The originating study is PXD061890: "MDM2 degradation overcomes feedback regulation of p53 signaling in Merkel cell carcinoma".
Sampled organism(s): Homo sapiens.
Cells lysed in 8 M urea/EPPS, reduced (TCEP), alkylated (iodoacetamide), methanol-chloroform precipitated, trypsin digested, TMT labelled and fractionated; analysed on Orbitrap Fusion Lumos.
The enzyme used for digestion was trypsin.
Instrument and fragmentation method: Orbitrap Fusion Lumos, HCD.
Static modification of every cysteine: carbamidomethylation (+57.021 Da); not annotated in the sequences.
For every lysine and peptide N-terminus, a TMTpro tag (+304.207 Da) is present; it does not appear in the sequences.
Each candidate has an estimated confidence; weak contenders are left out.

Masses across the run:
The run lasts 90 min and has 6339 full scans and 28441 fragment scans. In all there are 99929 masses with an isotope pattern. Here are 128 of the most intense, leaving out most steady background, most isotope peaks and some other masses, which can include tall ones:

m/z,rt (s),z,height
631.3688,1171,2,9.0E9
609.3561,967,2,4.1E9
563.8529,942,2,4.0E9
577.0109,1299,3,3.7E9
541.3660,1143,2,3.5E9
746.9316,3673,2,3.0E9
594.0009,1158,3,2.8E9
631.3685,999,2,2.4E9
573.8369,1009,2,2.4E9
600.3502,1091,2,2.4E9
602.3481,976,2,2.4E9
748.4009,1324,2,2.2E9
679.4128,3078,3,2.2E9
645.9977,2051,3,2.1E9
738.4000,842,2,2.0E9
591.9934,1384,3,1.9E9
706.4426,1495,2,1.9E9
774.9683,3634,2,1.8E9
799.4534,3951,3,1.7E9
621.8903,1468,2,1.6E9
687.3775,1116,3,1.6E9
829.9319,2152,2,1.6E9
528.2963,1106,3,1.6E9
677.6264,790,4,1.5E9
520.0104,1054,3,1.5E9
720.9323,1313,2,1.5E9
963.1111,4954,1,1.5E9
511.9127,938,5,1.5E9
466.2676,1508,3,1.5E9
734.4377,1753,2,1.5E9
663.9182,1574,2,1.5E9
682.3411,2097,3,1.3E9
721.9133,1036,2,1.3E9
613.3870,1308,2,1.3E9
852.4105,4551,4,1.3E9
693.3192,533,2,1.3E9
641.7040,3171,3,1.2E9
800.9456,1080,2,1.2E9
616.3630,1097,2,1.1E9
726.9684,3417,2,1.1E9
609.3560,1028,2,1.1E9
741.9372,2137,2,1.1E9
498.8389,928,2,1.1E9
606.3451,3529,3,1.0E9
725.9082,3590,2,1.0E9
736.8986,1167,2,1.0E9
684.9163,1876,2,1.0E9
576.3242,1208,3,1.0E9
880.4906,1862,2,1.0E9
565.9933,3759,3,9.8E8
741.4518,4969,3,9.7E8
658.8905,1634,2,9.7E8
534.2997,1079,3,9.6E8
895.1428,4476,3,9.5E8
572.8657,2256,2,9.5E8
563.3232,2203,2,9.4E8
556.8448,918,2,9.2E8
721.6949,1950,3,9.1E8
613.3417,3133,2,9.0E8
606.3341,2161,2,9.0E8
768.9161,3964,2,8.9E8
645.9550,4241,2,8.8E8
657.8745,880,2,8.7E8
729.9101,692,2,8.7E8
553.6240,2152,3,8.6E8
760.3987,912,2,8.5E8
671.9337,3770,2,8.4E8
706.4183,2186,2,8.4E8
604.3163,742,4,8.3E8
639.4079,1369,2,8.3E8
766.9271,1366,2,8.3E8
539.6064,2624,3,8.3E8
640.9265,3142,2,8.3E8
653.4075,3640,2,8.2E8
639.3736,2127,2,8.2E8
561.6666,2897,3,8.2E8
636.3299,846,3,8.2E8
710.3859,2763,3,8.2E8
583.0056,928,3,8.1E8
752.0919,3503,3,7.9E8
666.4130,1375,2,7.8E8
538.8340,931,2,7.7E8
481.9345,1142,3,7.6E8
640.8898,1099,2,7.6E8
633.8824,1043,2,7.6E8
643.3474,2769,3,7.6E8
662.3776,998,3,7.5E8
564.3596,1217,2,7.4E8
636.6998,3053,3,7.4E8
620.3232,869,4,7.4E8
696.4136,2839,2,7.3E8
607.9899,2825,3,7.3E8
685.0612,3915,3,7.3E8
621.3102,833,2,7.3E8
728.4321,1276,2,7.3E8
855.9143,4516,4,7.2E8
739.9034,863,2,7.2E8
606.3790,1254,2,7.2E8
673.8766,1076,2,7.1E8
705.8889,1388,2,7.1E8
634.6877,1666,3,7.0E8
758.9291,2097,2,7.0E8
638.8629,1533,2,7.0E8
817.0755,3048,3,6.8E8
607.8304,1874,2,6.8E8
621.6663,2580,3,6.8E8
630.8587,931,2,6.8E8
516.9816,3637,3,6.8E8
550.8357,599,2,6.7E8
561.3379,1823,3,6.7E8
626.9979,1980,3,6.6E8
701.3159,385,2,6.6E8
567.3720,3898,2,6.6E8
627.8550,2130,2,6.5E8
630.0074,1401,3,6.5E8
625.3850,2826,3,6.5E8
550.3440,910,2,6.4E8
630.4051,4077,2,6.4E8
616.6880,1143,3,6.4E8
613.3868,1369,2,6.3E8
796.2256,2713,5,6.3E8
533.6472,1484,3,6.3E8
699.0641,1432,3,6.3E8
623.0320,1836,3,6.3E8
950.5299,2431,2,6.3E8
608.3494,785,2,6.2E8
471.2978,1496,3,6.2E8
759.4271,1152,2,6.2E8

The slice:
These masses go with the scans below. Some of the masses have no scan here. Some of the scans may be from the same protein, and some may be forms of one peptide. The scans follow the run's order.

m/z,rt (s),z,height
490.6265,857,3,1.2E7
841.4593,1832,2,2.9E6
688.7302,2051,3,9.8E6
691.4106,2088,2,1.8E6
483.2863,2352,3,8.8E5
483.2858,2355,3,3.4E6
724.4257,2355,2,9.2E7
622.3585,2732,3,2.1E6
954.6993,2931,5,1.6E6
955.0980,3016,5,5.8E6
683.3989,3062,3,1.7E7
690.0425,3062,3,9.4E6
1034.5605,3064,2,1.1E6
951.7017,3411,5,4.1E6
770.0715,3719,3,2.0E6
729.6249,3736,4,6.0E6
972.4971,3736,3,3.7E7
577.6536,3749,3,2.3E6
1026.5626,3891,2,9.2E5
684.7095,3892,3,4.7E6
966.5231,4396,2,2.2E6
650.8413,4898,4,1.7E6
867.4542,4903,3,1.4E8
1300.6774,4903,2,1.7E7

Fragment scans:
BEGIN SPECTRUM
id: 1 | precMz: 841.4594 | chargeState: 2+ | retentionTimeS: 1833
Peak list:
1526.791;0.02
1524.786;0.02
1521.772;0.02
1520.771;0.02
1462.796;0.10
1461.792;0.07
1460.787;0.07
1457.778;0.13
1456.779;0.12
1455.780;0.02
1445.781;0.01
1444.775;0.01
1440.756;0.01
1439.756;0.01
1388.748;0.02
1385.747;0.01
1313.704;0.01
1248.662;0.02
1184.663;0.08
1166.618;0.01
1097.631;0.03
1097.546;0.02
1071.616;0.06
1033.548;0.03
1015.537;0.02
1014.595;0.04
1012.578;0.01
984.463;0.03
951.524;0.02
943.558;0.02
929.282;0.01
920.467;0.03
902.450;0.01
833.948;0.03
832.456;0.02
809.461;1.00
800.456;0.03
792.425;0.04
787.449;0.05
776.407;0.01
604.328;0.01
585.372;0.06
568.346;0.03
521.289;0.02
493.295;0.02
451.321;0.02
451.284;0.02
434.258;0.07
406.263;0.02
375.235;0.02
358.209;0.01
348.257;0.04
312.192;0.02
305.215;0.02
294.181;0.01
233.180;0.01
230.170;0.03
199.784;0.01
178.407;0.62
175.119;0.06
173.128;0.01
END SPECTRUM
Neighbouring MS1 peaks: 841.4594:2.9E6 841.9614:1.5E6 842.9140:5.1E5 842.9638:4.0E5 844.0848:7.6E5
Top candidate: ESM[Oxidation]ATGSIPITVR, strong, 90%
From: DNA replication licensing factor MCM2 (MCM2, P49736)
Annotation: 809.461 = parent-CH4SO 2+; 1184.663 = y12-CH4SO; 434.258 = b1; 585.372 = y5; 175.119 = y1; 1014.595 = y10; 1033.548 = b8-CH4SO; 568.346 = y5-NH3; 920.467 = b7-CH4SO; 1097.631 = y11-CH4SO; 984.463 = b7; 1097.546 = b8; 943.558 = y9; 493.295 = a2; 406.263 = a1; 832.456 = parent-H2O 2+; 375.235 = y3; 521.289 = b2; 1248.662 = y12; 305.215 = tag ion; 358.209 = y3-NH3; 604.328 = b3-CH4SO; 776.407 = b5-CH4SO

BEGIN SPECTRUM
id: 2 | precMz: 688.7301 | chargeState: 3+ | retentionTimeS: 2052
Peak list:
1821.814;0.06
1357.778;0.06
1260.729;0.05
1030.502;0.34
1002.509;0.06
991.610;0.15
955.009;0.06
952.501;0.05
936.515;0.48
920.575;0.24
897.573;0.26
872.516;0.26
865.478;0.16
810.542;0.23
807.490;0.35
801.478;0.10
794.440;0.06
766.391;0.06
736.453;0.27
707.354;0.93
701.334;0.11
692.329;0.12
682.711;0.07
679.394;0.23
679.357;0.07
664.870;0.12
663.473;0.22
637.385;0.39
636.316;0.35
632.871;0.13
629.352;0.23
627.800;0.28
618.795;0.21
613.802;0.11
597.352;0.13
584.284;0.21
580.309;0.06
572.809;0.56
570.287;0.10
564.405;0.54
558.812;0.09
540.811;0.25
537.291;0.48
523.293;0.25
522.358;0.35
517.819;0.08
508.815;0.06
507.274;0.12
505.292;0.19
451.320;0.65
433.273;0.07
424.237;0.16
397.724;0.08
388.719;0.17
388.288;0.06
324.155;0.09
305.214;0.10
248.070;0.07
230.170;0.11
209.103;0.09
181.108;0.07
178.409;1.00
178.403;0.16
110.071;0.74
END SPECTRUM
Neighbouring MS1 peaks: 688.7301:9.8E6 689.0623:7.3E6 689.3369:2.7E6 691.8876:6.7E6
Top candidate: QM[Oxidation]LTAAHALAVDAK, very strong, 99%
From: Focal adhesion kinase 1 (PTK2, Q05397)
Annotation: 110.071 = imm. H; 451.320 = y1; 572.809 = b8 2+; 537.291 = b7 2+; 936.515 = b6; 637.385 = y3; 807.490 = y5; 522.358 = y2; 736.453 = y4; 872.516 = b6-CH4SO; 920.575 = y6; 629.352 = b9 2+; 865.478 = b5; 991.610 = y7; 664.870 = b10 2+; 305.214 = tag ion; 801.478 = b5-CH4SO; 433.273 = b1; 794.440 = b4; 580.309 = b2

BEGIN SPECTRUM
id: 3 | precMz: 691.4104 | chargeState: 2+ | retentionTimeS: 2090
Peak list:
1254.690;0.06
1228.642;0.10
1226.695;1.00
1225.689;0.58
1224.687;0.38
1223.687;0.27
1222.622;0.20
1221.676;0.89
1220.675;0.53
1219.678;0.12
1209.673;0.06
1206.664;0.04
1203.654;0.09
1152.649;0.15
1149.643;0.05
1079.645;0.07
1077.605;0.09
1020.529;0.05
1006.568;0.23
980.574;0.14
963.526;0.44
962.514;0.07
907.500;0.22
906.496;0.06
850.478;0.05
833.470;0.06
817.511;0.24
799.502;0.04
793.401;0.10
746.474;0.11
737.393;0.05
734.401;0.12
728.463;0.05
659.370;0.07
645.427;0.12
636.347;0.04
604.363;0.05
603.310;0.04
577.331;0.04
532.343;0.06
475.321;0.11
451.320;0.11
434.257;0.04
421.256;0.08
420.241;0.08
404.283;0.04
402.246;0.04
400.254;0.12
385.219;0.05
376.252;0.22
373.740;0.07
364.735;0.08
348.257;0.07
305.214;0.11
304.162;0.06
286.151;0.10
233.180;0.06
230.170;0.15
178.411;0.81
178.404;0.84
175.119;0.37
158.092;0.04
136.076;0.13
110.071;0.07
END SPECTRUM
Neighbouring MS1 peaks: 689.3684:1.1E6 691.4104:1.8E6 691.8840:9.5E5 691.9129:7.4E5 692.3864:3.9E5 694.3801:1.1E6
Top candidate: AVGLTAYVQR, very strong, 99%
From: DNA replication licensing factor MCM2 (MCM2, P49736)
Annotation: 175.119 = y1; 817.511 = b6; 1006.568 = y9; 907.500 = y8; 376.252 = b1; 980.574 = b7; 136.076 = imm. Y; 645.427 = b4; 305.214 = tag ion; 746.474 = b5; 475.321 = b2; 286.151 = y2-NH3; 1079.645 = b8; 348.257 = a1; 532.343 = b3; 385.219 = y3-NH3; 850.478 = y7; 737.393 = y6; 728.463 = b5-H2O; 636.347 = y5; 799.502 = b6-H2O; 402.246 = y3; 158.092 = y1-NH3

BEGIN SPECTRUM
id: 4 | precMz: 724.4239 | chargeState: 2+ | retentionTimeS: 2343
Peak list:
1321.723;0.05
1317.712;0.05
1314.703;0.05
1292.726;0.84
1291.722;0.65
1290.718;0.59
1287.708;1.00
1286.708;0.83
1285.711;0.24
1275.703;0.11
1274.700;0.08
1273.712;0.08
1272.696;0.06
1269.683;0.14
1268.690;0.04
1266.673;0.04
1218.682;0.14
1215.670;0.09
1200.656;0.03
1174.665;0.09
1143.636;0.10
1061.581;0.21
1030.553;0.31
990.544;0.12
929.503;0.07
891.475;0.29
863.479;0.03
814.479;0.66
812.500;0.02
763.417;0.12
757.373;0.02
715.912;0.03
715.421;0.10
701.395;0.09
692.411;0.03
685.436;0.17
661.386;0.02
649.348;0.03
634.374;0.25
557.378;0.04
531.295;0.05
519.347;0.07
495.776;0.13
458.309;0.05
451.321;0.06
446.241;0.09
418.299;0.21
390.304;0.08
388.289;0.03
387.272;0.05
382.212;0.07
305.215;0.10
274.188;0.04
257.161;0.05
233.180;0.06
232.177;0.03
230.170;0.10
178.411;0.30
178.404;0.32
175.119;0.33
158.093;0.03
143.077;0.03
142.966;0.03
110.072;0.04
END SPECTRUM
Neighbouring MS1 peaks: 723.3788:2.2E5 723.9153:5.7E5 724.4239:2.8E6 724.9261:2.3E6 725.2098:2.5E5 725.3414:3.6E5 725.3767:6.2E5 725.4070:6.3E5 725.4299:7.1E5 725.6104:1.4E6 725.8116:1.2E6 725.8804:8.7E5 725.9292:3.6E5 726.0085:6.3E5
Top candidate: LTDEQVALVR, very strong, 99%
From: Ribosome biogenesis protein BOP1 (BOP1, Q14137)
Annotation: 814.479 = y7; 175.119 = y1; 1030.553 = y9; 891.475 = b5; 634.374 = b3; 1061.581 = b7; 418.299 = b1; 685.436 = y6; 763.417 = b4; 990.544 = b6; 715.421 = parent-H2O 2+; 305.215 = tag ion; 1174.665 = b8; 390.304 = a1; 929.503 = y8; 519.347 = b2; 257.161 = y2-NH3; 387.272 = y3; 458.309 = y4; 557.378 = y5; 274.188 = y2; 863.479 = a5; 158.093 = y1-NH3; 715.912 = parent-NH3 2+

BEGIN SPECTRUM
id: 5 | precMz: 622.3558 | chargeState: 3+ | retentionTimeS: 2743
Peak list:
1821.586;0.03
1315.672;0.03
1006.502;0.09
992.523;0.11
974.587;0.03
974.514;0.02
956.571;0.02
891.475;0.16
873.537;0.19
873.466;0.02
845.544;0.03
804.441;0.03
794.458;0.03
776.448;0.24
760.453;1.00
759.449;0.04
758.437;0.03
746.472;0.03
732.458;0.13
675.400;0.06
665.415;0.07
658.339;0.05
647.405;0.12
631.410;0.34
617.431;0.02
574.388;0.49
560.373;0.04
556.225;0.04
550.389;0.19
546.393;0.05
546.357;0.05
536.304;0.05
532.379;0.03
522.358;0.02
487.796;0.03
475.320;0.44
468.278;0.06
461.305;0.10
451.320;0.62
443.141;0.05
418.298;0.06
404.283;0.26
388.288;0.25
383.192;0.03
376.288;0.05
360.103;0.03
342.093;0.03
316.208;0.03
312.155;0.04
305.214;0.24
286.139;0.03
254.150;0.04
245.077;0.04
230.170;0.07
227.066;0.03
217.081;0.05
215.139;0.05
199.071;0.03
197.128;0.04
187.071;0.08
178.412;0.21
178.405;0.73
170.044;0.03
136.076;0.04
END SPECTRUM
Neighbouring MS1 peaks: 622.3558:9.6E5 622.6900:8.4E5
Top candidate: VAVGELTD[Dehydrated]EDVK, weak, 50%; else VAVGELTDED[Dehydrated]VK, very weak, 20%; else VAVGELTDE[Dehydrated]DVK, very weak, 15%
The site of the modification is ambiguous.
From: DNA replication licensing factor MCM2 (MCM2, P49736)
Annotation for the leading candidate: 760.453 = b5; 451.320 = y1; 574.388 = b3; 475.320 = b2; 631.410 = b4; 404.283 = b1; 776.448 = y4-H2O; 305.214 = tag ion; 873.537 = b6; 550.389 = y2; 891.475 = y5; 732.458 = a5; 647.405 = y3-H2O; 992.523 = y6; 187.071 = int GE; 665.415 = y3; 215.139 = int LT; 546.393 = a3; 443.141 = int TD[Dehydrated]ED; 217.081 = int ED-CO; 376.288 = a1; 197.128 = int LT-H2O; 245.077 = int ED; 312.155 = int LTD[Dehydrated]; 199.071 = int TD[Dehydrated]; 532.379 = y2-H2O; 1315.672 = b10; 794.458 = y4; 342.093 = int D[Dehydrated]ED; 286.139 = int VGE; 974.587 = b7; 845.544 = a6; 227.066 = int D[Dehydrated]E; 873.466 = y5-H2O; 956.571 = b7-H2O; 974.514 = y6-H2O

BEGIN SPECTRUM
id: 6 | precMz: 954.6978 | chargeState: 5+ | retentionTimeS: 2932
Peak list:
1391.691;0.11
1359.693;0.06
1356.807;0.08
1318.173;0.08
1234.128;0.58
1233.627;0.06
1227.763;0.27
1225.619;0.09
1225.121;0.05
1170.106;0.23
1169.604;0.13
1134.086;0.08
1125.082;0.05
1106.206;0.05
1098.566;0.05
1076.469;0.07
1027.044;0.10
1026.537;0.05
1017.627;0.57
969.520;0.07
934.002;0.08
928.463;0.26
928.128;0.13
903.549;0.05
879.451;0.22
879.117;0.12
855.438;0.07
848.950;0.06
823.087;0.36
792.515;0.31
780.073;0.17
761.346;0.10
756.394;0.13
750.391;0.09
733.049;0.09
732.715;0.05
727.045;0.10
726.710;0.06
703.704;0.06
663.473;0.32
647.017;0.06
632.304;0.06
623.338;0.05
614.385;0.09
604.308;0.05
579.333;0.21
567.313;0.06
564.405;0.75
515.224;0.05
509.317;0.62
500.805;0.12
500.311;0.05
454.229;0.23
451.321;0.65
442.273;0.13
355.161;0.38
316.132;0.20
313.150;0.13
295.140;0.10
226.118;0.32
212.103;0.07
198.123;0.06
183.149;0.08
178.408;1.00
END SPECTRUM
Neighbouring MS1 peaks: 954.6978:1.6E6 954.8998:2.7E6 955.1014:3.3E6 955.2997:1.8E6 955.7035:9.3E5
Top candidate: HHPSNKEEEGLANGSAAEPAM[Oxidation]PNTYGVEPLPQEVLK, very strong, 99%
From: DNA replication licensing factor MCM2 (MCM2, P49736)
Annotation: 564.405 = y2; 451.321 = y1; 509.317 = y6 2+; 1234.128 = b18 2+; 1017.627 = y6; 355.161 = int PQE; 823.087 = b18 3+; 663.473 = y3; 226.118 = int PQ; 792.515 = y4; 1227.763 = y8; 928.463 = b21 3+ M+1; 454.229 = int PQEV; 1170.106 = b17 2+ M+1; 879.451 = b20 3+ M+1; 579.333 = b2; 316.132 = int PAM[Oxidation]; 780.073 = b17 3+; 442.273 = b1; 1169.604 = b17 2+; 928.128 = b21 3+; 756.394 = b16 3+; 313.150 = int PNT; 500.805 = y6-NH3 2+; 879.117 = b20 3+; 1391.691 = b21 2+; 295.140 = int PNT-H2O; 1027.044 = b13 2+ M+1; 733.049 = b15 3+ M+1; 1225.619 = b18-NH3 2+; 614.385 = y8 2+; 934.002 = b11 2+; 1134.086 = b16 2+; 1318.173 = b20 2+; 1356.807 = y9; 855.438 = b19 3+; 969.520 = b12 2+; 212.103 = int PN; 632.304 = int PNTYGV; 198.123 = int PQ-CO; 703.704 = b14 3+; 848.950 = b9 2+; 1359.693 = y23 2+; 567.313 = int PQEVL; 732.715 = b15 3+; 1125.082 = b16-H2O 2+; 500.311 = y6-H2O 2+; 1225.121 = b18-H2O 2+; 1026.537 = b13 2+; 1098.566 = b15 2+; 903.549 = y5-NH3

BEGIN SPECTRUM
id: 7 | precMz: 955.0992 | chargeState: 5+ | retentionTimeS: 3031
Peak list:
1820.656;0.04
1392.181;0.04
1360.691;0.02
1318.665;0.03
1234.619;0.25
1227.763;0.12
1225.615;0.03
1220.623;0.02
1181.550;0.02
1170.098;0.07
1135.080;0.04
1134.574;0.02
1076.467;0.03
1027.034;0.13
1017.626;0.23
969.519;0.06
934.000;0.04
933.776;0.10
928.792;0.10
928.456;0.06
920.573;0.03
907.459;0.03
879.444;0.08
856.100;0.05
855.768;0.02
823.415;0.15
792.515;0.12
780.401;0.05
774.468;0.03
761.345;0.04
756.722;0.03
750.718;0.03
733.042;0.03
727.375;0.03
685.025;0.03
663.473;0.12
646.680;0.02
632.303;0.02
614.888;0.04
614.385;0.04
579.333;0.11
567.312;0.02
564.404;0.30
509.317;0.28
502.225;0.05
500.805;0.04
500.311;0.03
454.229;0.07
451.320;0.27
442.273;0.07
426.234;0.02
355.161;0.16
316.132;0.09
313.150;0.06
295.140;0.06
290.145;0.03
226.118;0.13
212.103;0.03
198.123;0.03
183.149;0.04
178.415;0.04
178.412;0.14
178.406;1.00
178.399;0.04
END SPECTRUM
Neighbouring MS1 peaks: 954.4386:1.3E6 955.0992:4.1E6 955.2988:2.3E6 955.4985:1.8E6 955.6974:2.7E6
Top candidate: HHPSNKEEEGLAN[Deamidated]GSAAEPAM[Oxidation]PNTYGVEPLPQEVLK as its M+1 isotope, strong, 90%
From: DNA replication licensing factor MCM2 (MCM2, P49736)
Annotation: 564.404 = y2; 509.317 = y6 2+; 451.320 = y1; 1234.619 = b18 2+; 1017.626 = y6; 355.161 = int PQE; 823.415 = b18 3+; 1027.034 = b13 2+; 226.118 = int PQ; 1227.763 = y8; 663.473 = y3; 792.515 = y4; 579.333 = b2; 928.792 = b21 3+ M+1; 316.132 = int PAM[Oxidation]; 879.444 = b20 3+; 454.229 = int PQEV; 442.273 = b1; 1170.098 = b17 2+; 969.519 = b12 2+; 295.140 = int PNT-H2O; 928.456 = b21 3+; 313.150 = int PNT; 780.401 = b17 3+; 856.100 = b19 3+ M+1; 1135.080 = b16 2+ M+1; 500.805 = y6-NH3 2+; 1392.181 = b21 2+; 614.888 = y8 2+ M+1; 934.000 = b11 2+; 614.385 = y8 2+; 685.025 = b13 3+; 733.042 = b15 3+; 756.722 = b16 3+; 212.103 = int PN; 198.123 = int PQ-CO; 1225.615 = b18-H2O 2+; 500.311 = y6-H2O 2+; 920.573 = y5; 1318.665 = b20 2+; 646.680 = b12 3+; 632.303 = int PNTYGV; 1134.574 = b16 2+; 855.768 = b19 3+; 567.312 = int PQEVL

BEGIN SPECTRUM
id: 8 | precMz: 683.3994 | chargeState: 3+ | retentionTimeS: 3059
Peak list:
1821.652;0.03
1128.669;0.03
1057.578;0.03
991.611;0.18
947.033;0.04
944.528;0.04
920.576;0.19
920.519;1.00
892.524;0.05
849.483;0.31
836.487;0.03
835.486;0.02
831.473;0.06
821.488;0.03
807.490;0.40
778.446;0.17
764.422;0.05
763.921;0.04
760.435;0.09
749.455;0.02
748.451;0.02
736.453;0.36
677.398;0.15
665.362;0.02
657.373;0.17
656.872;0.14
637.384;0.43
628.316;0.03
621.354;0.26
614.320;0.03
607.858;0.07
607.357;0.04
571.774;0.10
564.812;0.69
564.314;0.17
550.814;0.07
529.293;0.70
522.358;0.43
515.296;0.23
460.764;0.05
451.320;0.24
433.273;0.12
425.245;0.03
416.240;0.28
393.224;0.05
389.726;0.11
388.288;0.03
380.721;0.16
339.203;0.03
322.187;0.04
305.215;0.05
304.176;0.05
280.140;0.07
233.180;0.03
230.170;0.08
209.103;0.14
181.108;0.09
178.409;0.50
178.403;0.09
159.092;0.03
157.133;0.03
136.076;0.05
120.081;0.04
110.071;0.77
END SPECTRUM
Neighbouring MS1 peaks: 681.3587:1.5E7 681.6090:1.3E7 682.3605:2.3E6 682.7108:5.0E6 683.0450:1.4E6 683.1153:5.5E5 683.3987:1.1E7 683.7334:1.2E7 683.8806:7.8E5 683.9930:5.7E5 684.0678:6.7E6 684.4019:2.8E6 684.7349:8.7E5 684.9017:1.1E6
Relative to scan 2, this peptide measures about 15.99 Da lighter. The peaks in common include that scan's b1, y1, y2, y3, y4, y5, y6 and y7. Moved by the same mass, divided by the ion's charge: scan 2's b2 to 564.314, b4 to 778.446, b5 to 849.483, b6 to 920.519, b7 2+ to 529.293.
Top candidate: QMLTAAHALAVDAK, very strong, 99%
From: Focal adhesion kinase 1 (PTK2, Q05397)
Annotation: 920.519 = b6; 110.071 = imm. H; 529.293 = b7 2+; 564.812 = b8 2+; 637.384 = y3; 522.358 = y2; 807.490 = y5; 736.453 = y4; 849.483 = b5; 621.354 = b9 2+; 451.320 = y1; 920.576 = y6; 991.611 = y7; 564.314 = b2; 657.373 = b10 2+ M+1; 778.446 = b4; 677.398 = b3; 656.872 = b10 2+; 209.103 = int AH; 433.273 = b1; 181.108 = int AH-CO; 760.435 = b4-H2O; 280.140 = int AAH; 831.473 = b5-H2O; 305.215 = tag ion; 892.524 = a6; 764.422 = b12 2+ M+1; 393.224 = int AHAL; 322.187 = int HAL; 763.921 = b12 2+; 1128.669 = y8; 1057.578 = b7; 821.488 = a5

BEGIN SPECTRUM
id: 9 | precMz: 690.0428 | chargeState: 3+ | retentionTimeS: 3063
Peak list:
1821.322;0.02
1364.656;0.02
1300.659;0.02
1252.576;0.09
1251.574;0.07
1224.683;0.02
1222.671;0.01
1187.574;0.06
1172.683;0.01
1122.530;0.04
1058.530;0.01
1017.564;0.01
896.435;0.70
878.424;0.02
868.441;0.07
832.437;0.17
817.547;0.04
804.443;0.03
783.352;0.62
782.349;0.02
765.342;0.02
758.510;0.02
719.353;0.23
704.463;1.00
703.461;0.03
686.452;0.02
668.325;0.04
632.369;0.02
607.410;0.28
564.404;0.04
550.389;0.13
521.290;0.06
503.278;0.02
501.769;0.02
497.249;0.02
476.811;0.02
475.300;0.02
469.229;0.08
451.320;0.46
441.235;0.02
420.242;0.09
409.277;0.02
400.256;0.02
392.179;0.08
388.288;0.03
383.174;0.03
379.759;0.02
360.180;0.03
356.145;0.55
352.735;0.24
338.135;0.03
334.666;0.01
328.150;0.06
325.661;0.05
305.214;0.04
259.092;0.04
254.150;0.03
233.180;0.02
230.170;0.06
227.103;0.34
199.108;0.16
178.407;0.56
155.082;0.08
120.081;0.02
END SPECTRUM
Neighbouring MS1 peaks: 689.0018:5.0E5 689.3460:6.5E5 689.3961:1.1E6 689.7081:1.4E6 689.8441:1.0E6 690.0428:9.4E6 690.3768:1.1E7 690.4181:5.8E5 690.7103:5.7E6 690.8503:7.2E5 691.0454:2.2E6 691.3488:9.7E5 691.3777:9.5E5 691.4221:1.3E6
Top candidate: DTM[Oxidation]DLPEELPGVK, very strong, 99%
From: Methylmalonyl-CoA mutase, mitochondrial (MMUT, P22033)
Annotation: 704.463 = y4; 896.435 = b5; 783.352 = b4; 356.145 = int PEE; 451.320 = y1; 227.103 = int PE; 607.410 = y3; 352.735 = y4 2+; 719.353 = b4-CH4SO; 832.437 = b5-CH4SO; 199.108 = int PE-CO; 550.389 = y2; 1252.576 = b8 M+1; 420.242 = b1; 155.082 = int PG; 469.229 = int LPEE; 1251.574 = b8; 868.441 = a5; 1187.574 = b8-CH4SO; 521.290 = b2; 305.214 = tag ion; 259.092 = int EE; 817.547 = y5; 668.325 = b3; 1122.530 = b7; 254.150 = int PGV; 338.135 = int PEE-H2O; 1300.659 = b9-CH4SO; 503.278 = b2-H2O; 1364.656 = b9; 409.277 = y5 2+; 765.342 = b4-H2O; 686.452 = y4-H2O; 878.424 = b5-H2O; 1058.530 = b7-CH4SO; 1172.683 = y8

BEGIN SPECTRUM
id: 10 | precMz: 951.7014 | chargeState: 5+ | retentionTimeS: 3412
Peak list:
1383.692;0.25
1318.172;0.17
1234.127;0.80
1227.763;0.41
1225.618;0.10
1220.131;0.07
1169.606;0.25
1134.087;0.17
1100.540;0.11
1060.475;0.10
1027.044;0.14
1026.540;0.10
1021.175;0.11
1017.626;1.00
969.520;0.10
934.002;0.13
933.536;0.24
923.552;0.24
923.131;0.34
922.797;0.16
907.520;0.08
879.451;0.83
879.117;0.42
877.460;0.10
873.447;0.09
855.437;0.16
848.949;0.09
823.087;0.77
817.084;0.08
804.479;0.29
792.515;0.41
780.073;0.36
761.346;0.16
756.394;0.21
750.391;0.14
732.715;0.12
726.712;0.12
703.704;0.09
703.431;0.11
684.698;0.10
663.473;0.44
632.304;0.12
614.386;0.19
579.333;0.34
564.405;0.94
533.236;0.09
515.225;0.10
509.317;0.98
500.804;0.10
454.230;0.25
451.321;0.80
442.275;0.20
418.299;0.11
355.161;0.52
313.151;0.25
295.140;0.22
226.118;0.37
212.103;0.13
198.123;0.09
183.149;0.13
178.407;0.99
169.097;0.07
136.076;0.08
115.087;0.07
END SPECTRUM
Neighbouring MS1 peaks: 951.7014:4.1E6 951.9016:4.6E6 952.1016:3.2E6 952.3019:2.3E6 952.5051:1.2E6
Top candidate: HHPSNKEEEGLANGSAAEPAMPNTYGVEPLPQEVLK as its M+1 isotope, very strong, 98%
From: DNA replication licensing factor MCM2 (MCM2, P49736)
Annotation: 1017.626 = y6; 509.317 = y6 2+; 564.405 = y2; 879.451 = b20 3+ M+1; 451.321 = y1; 1234.127 = b18 2+; 823.087 = b18 3+; 355.161 = int PQE; 663.473 = y3; 879.117 = b20 3+; 792.515 = y4; 1227.763 = y8; 226.118 = int PQ; 780.073 = b17 3+; 579.333 = b2; 923.131 = b21 3+ M+1; 313.151 = int PNT; 454.230 = int PQEV; 1383.692 = b21 2+; 1169.606 = b17 2+; 295.140 = int PNT-H2O; 756.394 = b16 3+; 442.275 = b1; 614.386 = y8 2+; 1318.172 = b20 2+; 1134.087 = b16 2+; 855.437 = b19 3+; 922.797 = b21 3+; 1027.044 = b13 2+ M+1; 212.103 = int PN; 934.002 = b11 2+; 732.715 = b15 3+; 632.304 = int PNTYGV; 500.804 = y6-NH3 2+; 684.698 = b13 3+; 1225.618 = b18-NH3 2+; 969.520 = b12 2+; 877.460 = b5; 1026.540 = b13 2+; 703.704 = b14 3+; 848.949 = b9 2+; 533.236 = int PNTYG; 198.123 = int PQ-CO; 136.076 = imm. Y; 169.097 = int PA

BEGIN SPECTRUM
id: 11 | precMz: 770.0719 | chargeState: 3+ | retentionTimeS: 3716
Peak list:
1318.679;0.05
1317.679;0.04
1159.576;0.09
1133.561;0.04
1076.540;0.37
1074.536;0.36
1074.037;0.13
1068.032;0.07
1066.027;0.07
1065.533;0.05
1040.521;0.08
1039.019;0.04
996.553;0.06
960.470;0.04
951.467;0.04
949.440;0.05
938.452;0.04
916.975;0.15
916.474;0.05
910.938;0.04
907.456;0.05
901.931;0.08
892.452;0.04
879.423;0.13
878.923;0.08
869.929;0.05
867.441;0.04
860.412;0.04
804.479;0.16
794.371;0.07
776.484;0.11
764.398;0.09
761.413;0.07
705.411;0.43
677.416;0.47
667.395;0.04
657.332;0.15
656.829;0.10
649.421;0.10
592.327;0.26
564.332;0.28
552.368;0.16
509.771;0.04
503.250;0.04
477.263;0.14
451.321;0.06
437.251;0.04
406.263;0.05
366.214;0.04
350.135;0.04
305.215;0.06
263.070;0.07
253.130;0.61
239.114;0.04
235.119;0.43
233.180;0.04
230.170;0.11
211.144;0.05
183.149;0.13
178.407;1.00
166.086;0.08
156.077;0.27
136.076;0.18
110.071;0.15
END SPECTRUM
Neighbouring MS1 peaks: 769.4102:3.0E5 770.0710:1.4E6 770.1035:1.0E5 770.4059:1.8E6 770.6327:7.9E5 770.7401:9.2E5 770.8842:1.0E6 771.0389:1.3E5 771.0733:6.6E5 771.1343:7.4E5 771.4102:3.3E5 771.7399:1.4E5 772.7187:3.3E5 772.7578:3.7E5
Top candidate: GDVGMAGVAIDTVEDTK + a sodium ion in place of a proton (+21.982 Da) (site open), weak, 40%
From: Methylmalonyl-CoA mutase, mitochondrial (MMUT, P22033), if the peptide is right
Annotation: 552.368 = y2; 477.263 = b2; 764.398 = b5; 996.553 = y6; 305.215 = tag ion; 451.321 = y1; 916.474 = y15 2+; 1318.679 = y9 M+1; 667.395 = y3; 1317.679 = y9; 1133.561 = y7; 892.452 = b7

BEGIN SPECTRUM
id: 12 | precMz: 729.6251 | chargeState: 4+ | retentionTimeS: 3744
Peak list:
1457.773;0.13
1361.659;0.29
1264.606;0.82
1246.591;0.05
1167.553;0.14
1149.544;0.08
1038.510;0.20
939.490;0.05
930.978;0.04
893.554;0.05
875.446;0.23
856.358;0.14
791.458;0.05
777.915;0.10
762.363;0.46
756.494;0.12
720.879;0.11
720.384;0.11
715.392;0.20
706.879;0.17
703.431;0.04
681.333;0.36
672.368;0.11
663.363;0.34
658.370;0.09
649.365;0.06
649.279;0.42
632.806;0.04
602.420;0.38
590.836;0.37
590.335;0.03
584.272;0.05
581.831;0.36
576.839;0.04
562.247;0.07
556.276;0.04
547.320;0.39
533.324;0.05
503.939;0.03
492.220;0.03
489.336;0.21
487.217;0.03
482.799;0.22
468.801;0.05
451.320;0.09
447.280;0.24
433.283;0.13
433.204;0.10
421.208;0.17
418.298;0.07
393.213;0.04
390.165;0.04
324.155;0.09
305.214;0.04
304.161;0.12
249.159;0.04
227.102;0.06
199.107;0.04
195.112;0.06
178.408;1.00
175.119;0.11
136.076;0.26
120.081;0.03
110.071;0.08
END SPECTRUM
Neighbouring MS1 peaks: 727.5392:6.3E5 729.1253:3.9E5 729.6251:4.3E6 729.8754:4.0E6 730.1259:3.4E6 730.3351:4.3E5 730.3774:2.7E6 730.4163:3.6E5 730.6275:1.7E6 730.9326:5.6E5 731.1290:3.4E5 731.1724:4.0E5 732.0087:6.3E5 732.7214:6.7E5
Top candidate: LALPGHAESYNPPPEYLLSEEER, very strong, 99%
From: Ribosome biogenesis protein BOP1 (BOP1, Q14137)
Annotation: 1264.606 = y10; 762.363 = y6; 649.279 = y5; 547.320 = b8 2+; 602.420 = b3; 590.836 = b9 2+; 681.333 = y11 2+; 581.831 = b9-H2O 2+; 663.363 = b10-H2O 2+; 1361.659 = y11; 136.076 = imm. Y; 447.280 = b6 2+; 875.446 = y7; 482.799 = b7 2+; 489.336 = b2; 1038.510 = y8; 421.208 = int PPPE; 1167.553 = y9; 1457.773 = b11; 756.494 = b5; 304.161 = y2; 672.368 = b10 2+; 720.879 = b11-NH3 2+; 175.119 = y1; 720.384 = b11-H2O 2+; 777.915 = b12 2+; 433.204 = y3; 324.155 = int PPE; 110.071 = imm. H; 1149.544 = y9-H2O; 418.298 = b1; 562.247 = y4; 195.112 = int PP; 227.102 = int PE; 893.554 = b6; 584.272 = int PPPEY; 939.490 = b15 2+; 1246.591 = y10-H2O; 199.107 = int PE-CO; 390.165 = int PEY; 632.806 = y10 2+; 930.978 = b15-NH3 2+; 305.214 = tag ion; 492.220 = int PGHAE; 487.217 = int PPEY

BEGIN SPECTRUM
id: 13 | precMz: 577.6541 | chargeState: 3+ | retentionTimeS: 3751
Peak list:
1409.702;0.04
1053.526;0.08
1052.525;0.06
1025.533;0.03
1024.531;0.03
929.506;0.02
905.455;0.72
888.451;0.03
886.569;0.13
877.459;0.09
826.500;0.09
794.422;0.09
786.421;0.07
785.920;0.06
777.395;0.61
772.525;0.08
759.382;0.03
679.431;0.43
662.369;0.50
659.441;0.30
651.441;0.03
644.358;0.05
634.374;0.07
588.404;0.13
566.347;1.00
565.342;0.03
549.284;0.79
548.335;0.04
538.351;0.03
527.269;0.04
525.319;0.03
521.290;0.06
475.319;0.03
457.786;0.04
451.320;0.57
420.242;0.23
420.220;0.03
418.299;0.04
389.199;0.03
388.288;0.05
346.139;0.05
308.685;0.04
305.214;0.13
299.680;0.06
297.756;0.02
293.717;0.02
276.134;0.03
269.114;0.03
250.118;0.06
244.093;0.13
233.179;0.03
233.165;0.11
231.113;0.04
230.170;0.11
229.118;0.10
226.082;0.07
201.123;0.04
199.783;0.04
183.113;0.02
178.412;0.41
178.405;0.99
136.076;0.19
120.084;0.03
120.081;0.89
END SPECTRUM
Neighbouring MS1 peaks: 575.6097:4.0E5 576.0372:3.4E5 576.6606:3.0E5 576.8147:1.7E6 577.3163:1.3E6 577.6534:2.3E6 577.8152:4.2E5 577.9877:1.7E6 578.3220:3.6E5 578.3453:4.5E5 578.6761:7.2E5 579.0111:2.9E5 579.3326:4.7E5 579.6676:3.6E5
Top candidate: DELDQFLDK, very strong, 99%
From: Ribosome biogenesis protein BOP1 (BOP1, Q14137)
Annotation: 566.347 = y2; 120.081 = imm. F; 549.284 = b2; 905.455 = b5; 777.395 = b4; 451.320 = y1; 662.369 = b3; 679.431 = y3; 420.242 = b1; 305.214 = tag ion; 244.093 = int DQ; 229.118 = int LD; 877.459 = a5; 826.500 = y4; 634.374 = a3; 1052.525 = b6; 521.290 = a2; 644.358 = b3-H2O; 201.123 = int LD-CO; 548.335 = y2-H2O; 1025.533 = a6 M+1; 276.134 = int QF; 1024.531 = a6; 759.382 = b4-H2O

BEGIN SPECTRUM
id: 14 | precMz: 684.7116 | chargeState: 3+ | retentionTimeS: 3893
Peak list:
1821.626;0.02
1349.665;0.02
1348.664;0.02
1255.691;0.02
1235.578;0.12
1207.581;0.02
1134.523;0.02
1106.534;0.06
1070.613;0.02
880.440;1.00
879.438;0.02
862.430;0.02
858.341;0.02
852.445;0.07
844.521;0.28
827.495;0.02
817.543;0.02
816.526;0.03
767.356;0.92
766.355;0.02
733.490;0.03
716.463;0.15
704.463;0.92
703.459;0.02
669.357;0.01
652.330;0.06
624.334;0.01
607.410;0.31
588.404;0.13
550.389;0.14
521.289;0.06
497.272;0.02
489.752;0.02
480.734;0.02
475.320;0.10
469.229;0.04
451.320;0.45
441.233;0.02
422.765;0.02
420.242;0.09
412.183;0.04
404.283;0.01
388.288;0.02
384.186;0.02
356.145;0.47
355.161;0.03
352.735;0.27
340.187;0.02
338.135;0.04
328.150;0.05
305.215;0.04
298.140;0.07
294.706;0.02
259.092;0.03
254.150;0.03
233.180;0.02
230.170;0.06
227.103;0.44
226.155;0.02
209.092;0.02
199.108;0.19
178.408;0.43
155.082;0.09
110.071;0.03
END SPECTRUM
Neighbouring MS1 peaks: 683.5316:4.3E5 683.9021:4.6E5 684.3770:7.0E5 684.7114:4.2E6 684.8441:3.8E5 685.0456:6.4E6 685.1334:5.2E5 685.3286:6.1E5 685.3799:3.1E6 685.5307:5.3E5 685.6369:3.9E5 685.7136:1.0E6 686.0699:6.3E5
Compared with scan 9, this peptide measures about 15.99 Da lighter. The peaks in common include scan 9's b1, b2, y1, y2, y3, y4, y4 2+ and y5. Moved by the same mass: scan 9's b3 to 652.330, b4 to 767.356, b5 to 880.440, b7 to 1106.534, b8 to 1235.578.
Top candidate: DTMDLPEELPGVK, very strong, 99%
From: Methylmalonyl-CoA mutase, mitochondrial (MMUT, P22033)
Annotation: 880.440 = b5; 767.356 = b4; 704.463 = y4; 356.145 = int PEE; 451.320 = y1; 227.103 = int PE; 607.410 = y3; 352.735 = y4 2+; 199.108 = int PE-CO; 550.389 = y2; 1235.578 = b8; 155.082 = int PG; 420.242 = b1; 852.445 = a5; 652.330 = b3; 1106.534 = b7; 521.289 = b2; 305.215 = tag ion; 469.229 = int LPEE; 338.135 = int PEE-H2O; 259.092 = int EE; 254.150 = int PGV; 1207.581 = a8; 862.430 = b5-H2O; 817.543 = y5; 1349.665 = b9 M+1; 1348.664 = b9; 340.187 = int LPE; 209.092 = int PE-H2O; 624.334 = a3

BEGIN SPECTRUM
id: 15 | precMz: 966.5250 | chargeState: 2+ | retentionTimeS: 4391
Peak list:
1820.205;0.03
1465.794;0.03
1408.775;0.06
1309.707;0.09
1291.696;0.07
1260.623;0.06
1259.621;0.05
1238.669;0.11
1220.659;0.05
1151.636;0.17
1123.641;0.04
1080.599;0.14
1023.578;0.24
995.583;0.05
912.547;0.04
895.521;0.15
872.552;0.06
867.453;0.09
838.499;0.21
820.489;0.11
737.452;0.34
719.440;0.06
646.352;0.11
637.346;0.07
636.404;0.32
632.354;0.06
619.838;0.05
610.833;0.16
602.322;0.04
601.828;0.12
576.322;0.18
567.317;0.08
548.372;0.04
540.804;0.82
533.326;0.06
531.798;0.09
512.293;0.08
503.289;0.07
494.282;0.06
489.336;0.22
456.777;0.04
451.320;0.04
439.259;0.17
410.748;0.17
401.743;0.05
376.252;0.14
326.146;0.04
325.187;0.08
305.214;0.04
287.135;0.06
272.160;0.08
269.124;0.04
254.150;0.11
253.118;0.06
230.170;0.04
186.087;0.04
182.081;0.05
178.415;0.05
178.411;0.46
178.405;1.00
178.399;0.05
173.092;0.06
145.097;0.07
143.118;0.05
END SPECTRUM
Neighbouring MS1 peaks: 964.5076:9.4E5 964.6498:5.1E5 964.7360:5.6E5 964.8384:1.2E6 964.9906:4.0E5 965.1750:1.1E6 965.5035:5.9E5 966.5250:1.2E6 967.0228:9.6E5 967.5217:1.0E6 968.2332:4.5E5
Top candidate: AIFTTGQGASAVGLTAY, very strong, 99%
From: DNA replication licensing factor MCM2 (MCM2, P49736)
Annotation: 737.452 = b4; 636.404 = b3; 1023.578 = b7; 489.336 = b2; 838.499 = b5; 1151.636 = b9; 895.521 = b6; 1080.599 = b8; 376.252 = b1; 254.150 = int GLT-H2O; 1238.669 = b10; 820.489 = b5-H2O; 1309.707 = b11; 272.160 = int GLT; 1291.696 = b11-H2O; 1408.775 = b12; 287.135 = int TGQ; 719.440 = b4-H2O; 253.118 = y2; 1220.659 = b10-H2O; 995.583 = a7; 182.081 = y1; 269.124 = int TGQ-H2O; 1123.641 = a9; 305.214 = tag ion; 1465.794 = b13

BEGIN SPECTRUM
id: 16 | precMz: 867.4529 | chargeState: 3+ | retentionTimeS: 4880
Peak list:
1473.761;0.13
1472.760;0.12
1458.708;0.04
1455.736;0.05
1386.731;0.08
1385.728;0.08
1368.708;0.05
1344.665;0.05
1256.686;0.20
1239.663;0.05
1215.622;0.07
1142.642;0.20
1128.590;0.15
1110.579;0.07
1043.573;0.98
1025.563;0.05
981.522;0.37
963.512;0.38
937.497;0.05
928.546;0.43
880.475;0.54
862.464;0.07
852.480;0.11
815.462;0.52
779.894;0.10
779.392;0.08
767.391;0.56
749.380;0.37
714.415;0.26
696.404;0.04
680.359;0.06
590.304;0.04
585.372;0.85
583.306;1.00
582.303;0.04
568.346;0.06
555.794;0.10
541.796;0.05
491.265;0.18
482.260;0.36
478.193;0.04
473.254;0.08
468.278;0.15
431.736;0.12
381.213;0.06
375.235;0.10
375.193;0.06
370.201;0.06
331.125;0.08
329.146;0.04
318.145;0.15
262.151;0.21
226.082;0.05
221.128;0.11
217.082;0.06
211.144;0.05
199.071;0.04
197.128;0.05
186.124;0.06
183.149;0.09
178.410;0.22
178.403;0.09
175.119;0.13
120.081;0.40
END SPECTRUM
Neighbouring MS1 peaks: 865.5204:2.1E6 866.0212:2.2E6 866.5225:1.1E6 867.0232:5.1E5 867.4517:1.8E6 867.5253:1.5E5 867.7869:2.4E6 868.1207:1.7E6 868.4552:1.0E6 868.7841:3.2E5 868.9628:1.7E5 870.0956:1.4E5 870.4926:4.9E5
Top candidate: YDPSLTFSENVDLTEPIISR, very strong, 99%
From: DNA replication licensing factor MCM2 (MCM2, P49736)
Annotation: 583.306 = b2; 1043.573 = y9; 585.372 = y5; 767.391 = b4; 880.475 = b5; 815.462 = y7; 928.546 = y8; 120.081 = imm. F; 963.512 = b6-H2O; 749.380 = b4-H2O; 981.522 = b6; 714.415 = y6; 262.151 = y2; 1256.686 = y11; 1142.642 = y10; 1128.590 = b7; 468.278 = b1; 1473.761 = y13 M+1; 175.119 = y1; 1472.760 = y13; 852.480 = a5; 375.235 = y3; 183.149 = int PI-CO; 331.125 = int SEN; 1386.731 = y12 M+1; 1385.728 = y12; 862.464 = b5-H2O; 1110.579 = b7-H2O; 1215.622 = b8; 217.082 = int SE; 680.359 = b3; 568.346 = y5-NH3; 1455.736 = y13-NH3; 1025.563 = y9-H2O; 1239.663 = y11-NH3; 211.144 = int PI; 1368.708 = y12-NH3; 1344.665 = b9; 1458.708 = b10; 696.404 = y6-H2O; 478.193 = int FSEN; 199.071 = int SE-H2O; 329.146 = int NVD

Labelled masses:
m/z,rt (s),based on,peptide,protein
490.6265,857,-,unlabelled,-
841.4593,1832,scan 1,ESM[Oxidation]ATGSIPITVR,MCM2
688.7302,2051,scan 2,QM[Oxidation]LTAAHALAVDAK,PTK2
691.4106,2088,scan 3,AVGLTAYVQR,MCM2
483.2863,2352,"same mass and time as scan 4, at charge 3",LTDEQVALVR,BOP1
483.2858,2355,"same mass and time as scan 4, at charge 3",LTDEQVALVR,BOP1
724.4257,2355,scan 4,LTDEQVALVR,BOP1
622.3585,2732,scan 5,VAVGELTD[Dehydrated]EDVK (site uncertain),MCM2
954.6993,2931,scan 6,HHPSNKEEEGLANGSAAEPAM[Oxidation]PNTYGVEPLPQEVLK,MCM2
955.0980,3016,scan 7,HHPSNKEEEGLAN[Deamidated]GSAAEPAM[Oxidation]PNTYGVEPLPQEVLK as its M+1 isotope,MCM2
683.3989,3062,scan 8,QMLTAAHALAVDAK,PTK2
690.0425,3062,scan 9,DTM[Oxidation]DLPEELPGVK,MMUT
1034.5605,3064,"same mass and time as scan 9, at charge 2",DTM[Oxidation]DLPEELPGVK,MMUT
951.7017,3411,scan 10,HHPSNKEEEGLANGSAAEPAMPNTYGVEPLPQEVLK as its M+1 isotope,MCM2
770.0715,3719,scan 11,GDVGMAGVAIDTVEDTK with a sodium ion in place of a proton (+21.982 Da) (unlocalised) (only a guess),"MMUT, if the peptide is right"
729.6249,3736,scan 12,LALPGHAESYNPPPEYLLSEEER,BOP1
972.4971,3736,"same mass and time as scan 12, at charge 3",LALPGHAESYNPPPEYLLSEEER,BOP1
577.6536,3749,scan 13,DELDQFLDK,BOP1
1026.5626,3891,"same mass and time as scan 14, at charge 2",DTMDLPEELPGVK,MMUT
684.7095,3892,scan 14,DTMDLPEELPGVK,MMUT
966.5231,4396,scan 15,AIFTTGQGASAVGLTAY,MCM2
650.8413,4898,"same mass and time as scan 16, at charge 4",YDPSLTFSENVDLTEPIISR,MCM2
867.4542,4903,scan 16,YDPSLTFSENVDLTEPIISR,MCM2
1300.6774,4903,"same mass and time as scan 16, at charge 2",YDPSLTFSENVDLTEPIISR,MCM2

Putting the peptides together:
- Scans 1, 3, 5, 6, 7, 10, 15 and 16: 6 peptides of DNA replication licensing factor MCM2 (MCM2, P49736). These scans cover residues 451-462, 543-562, 637-656, 686-721 and 753-765 of its 904 residues.
- Scans 4, 12 and 13: 3 peptides of Ribosome biogenesis protein BOP1 (BOP1, Q14137). These scans cover residues 167-175, 196-205 and 305-327 of its 746 residues.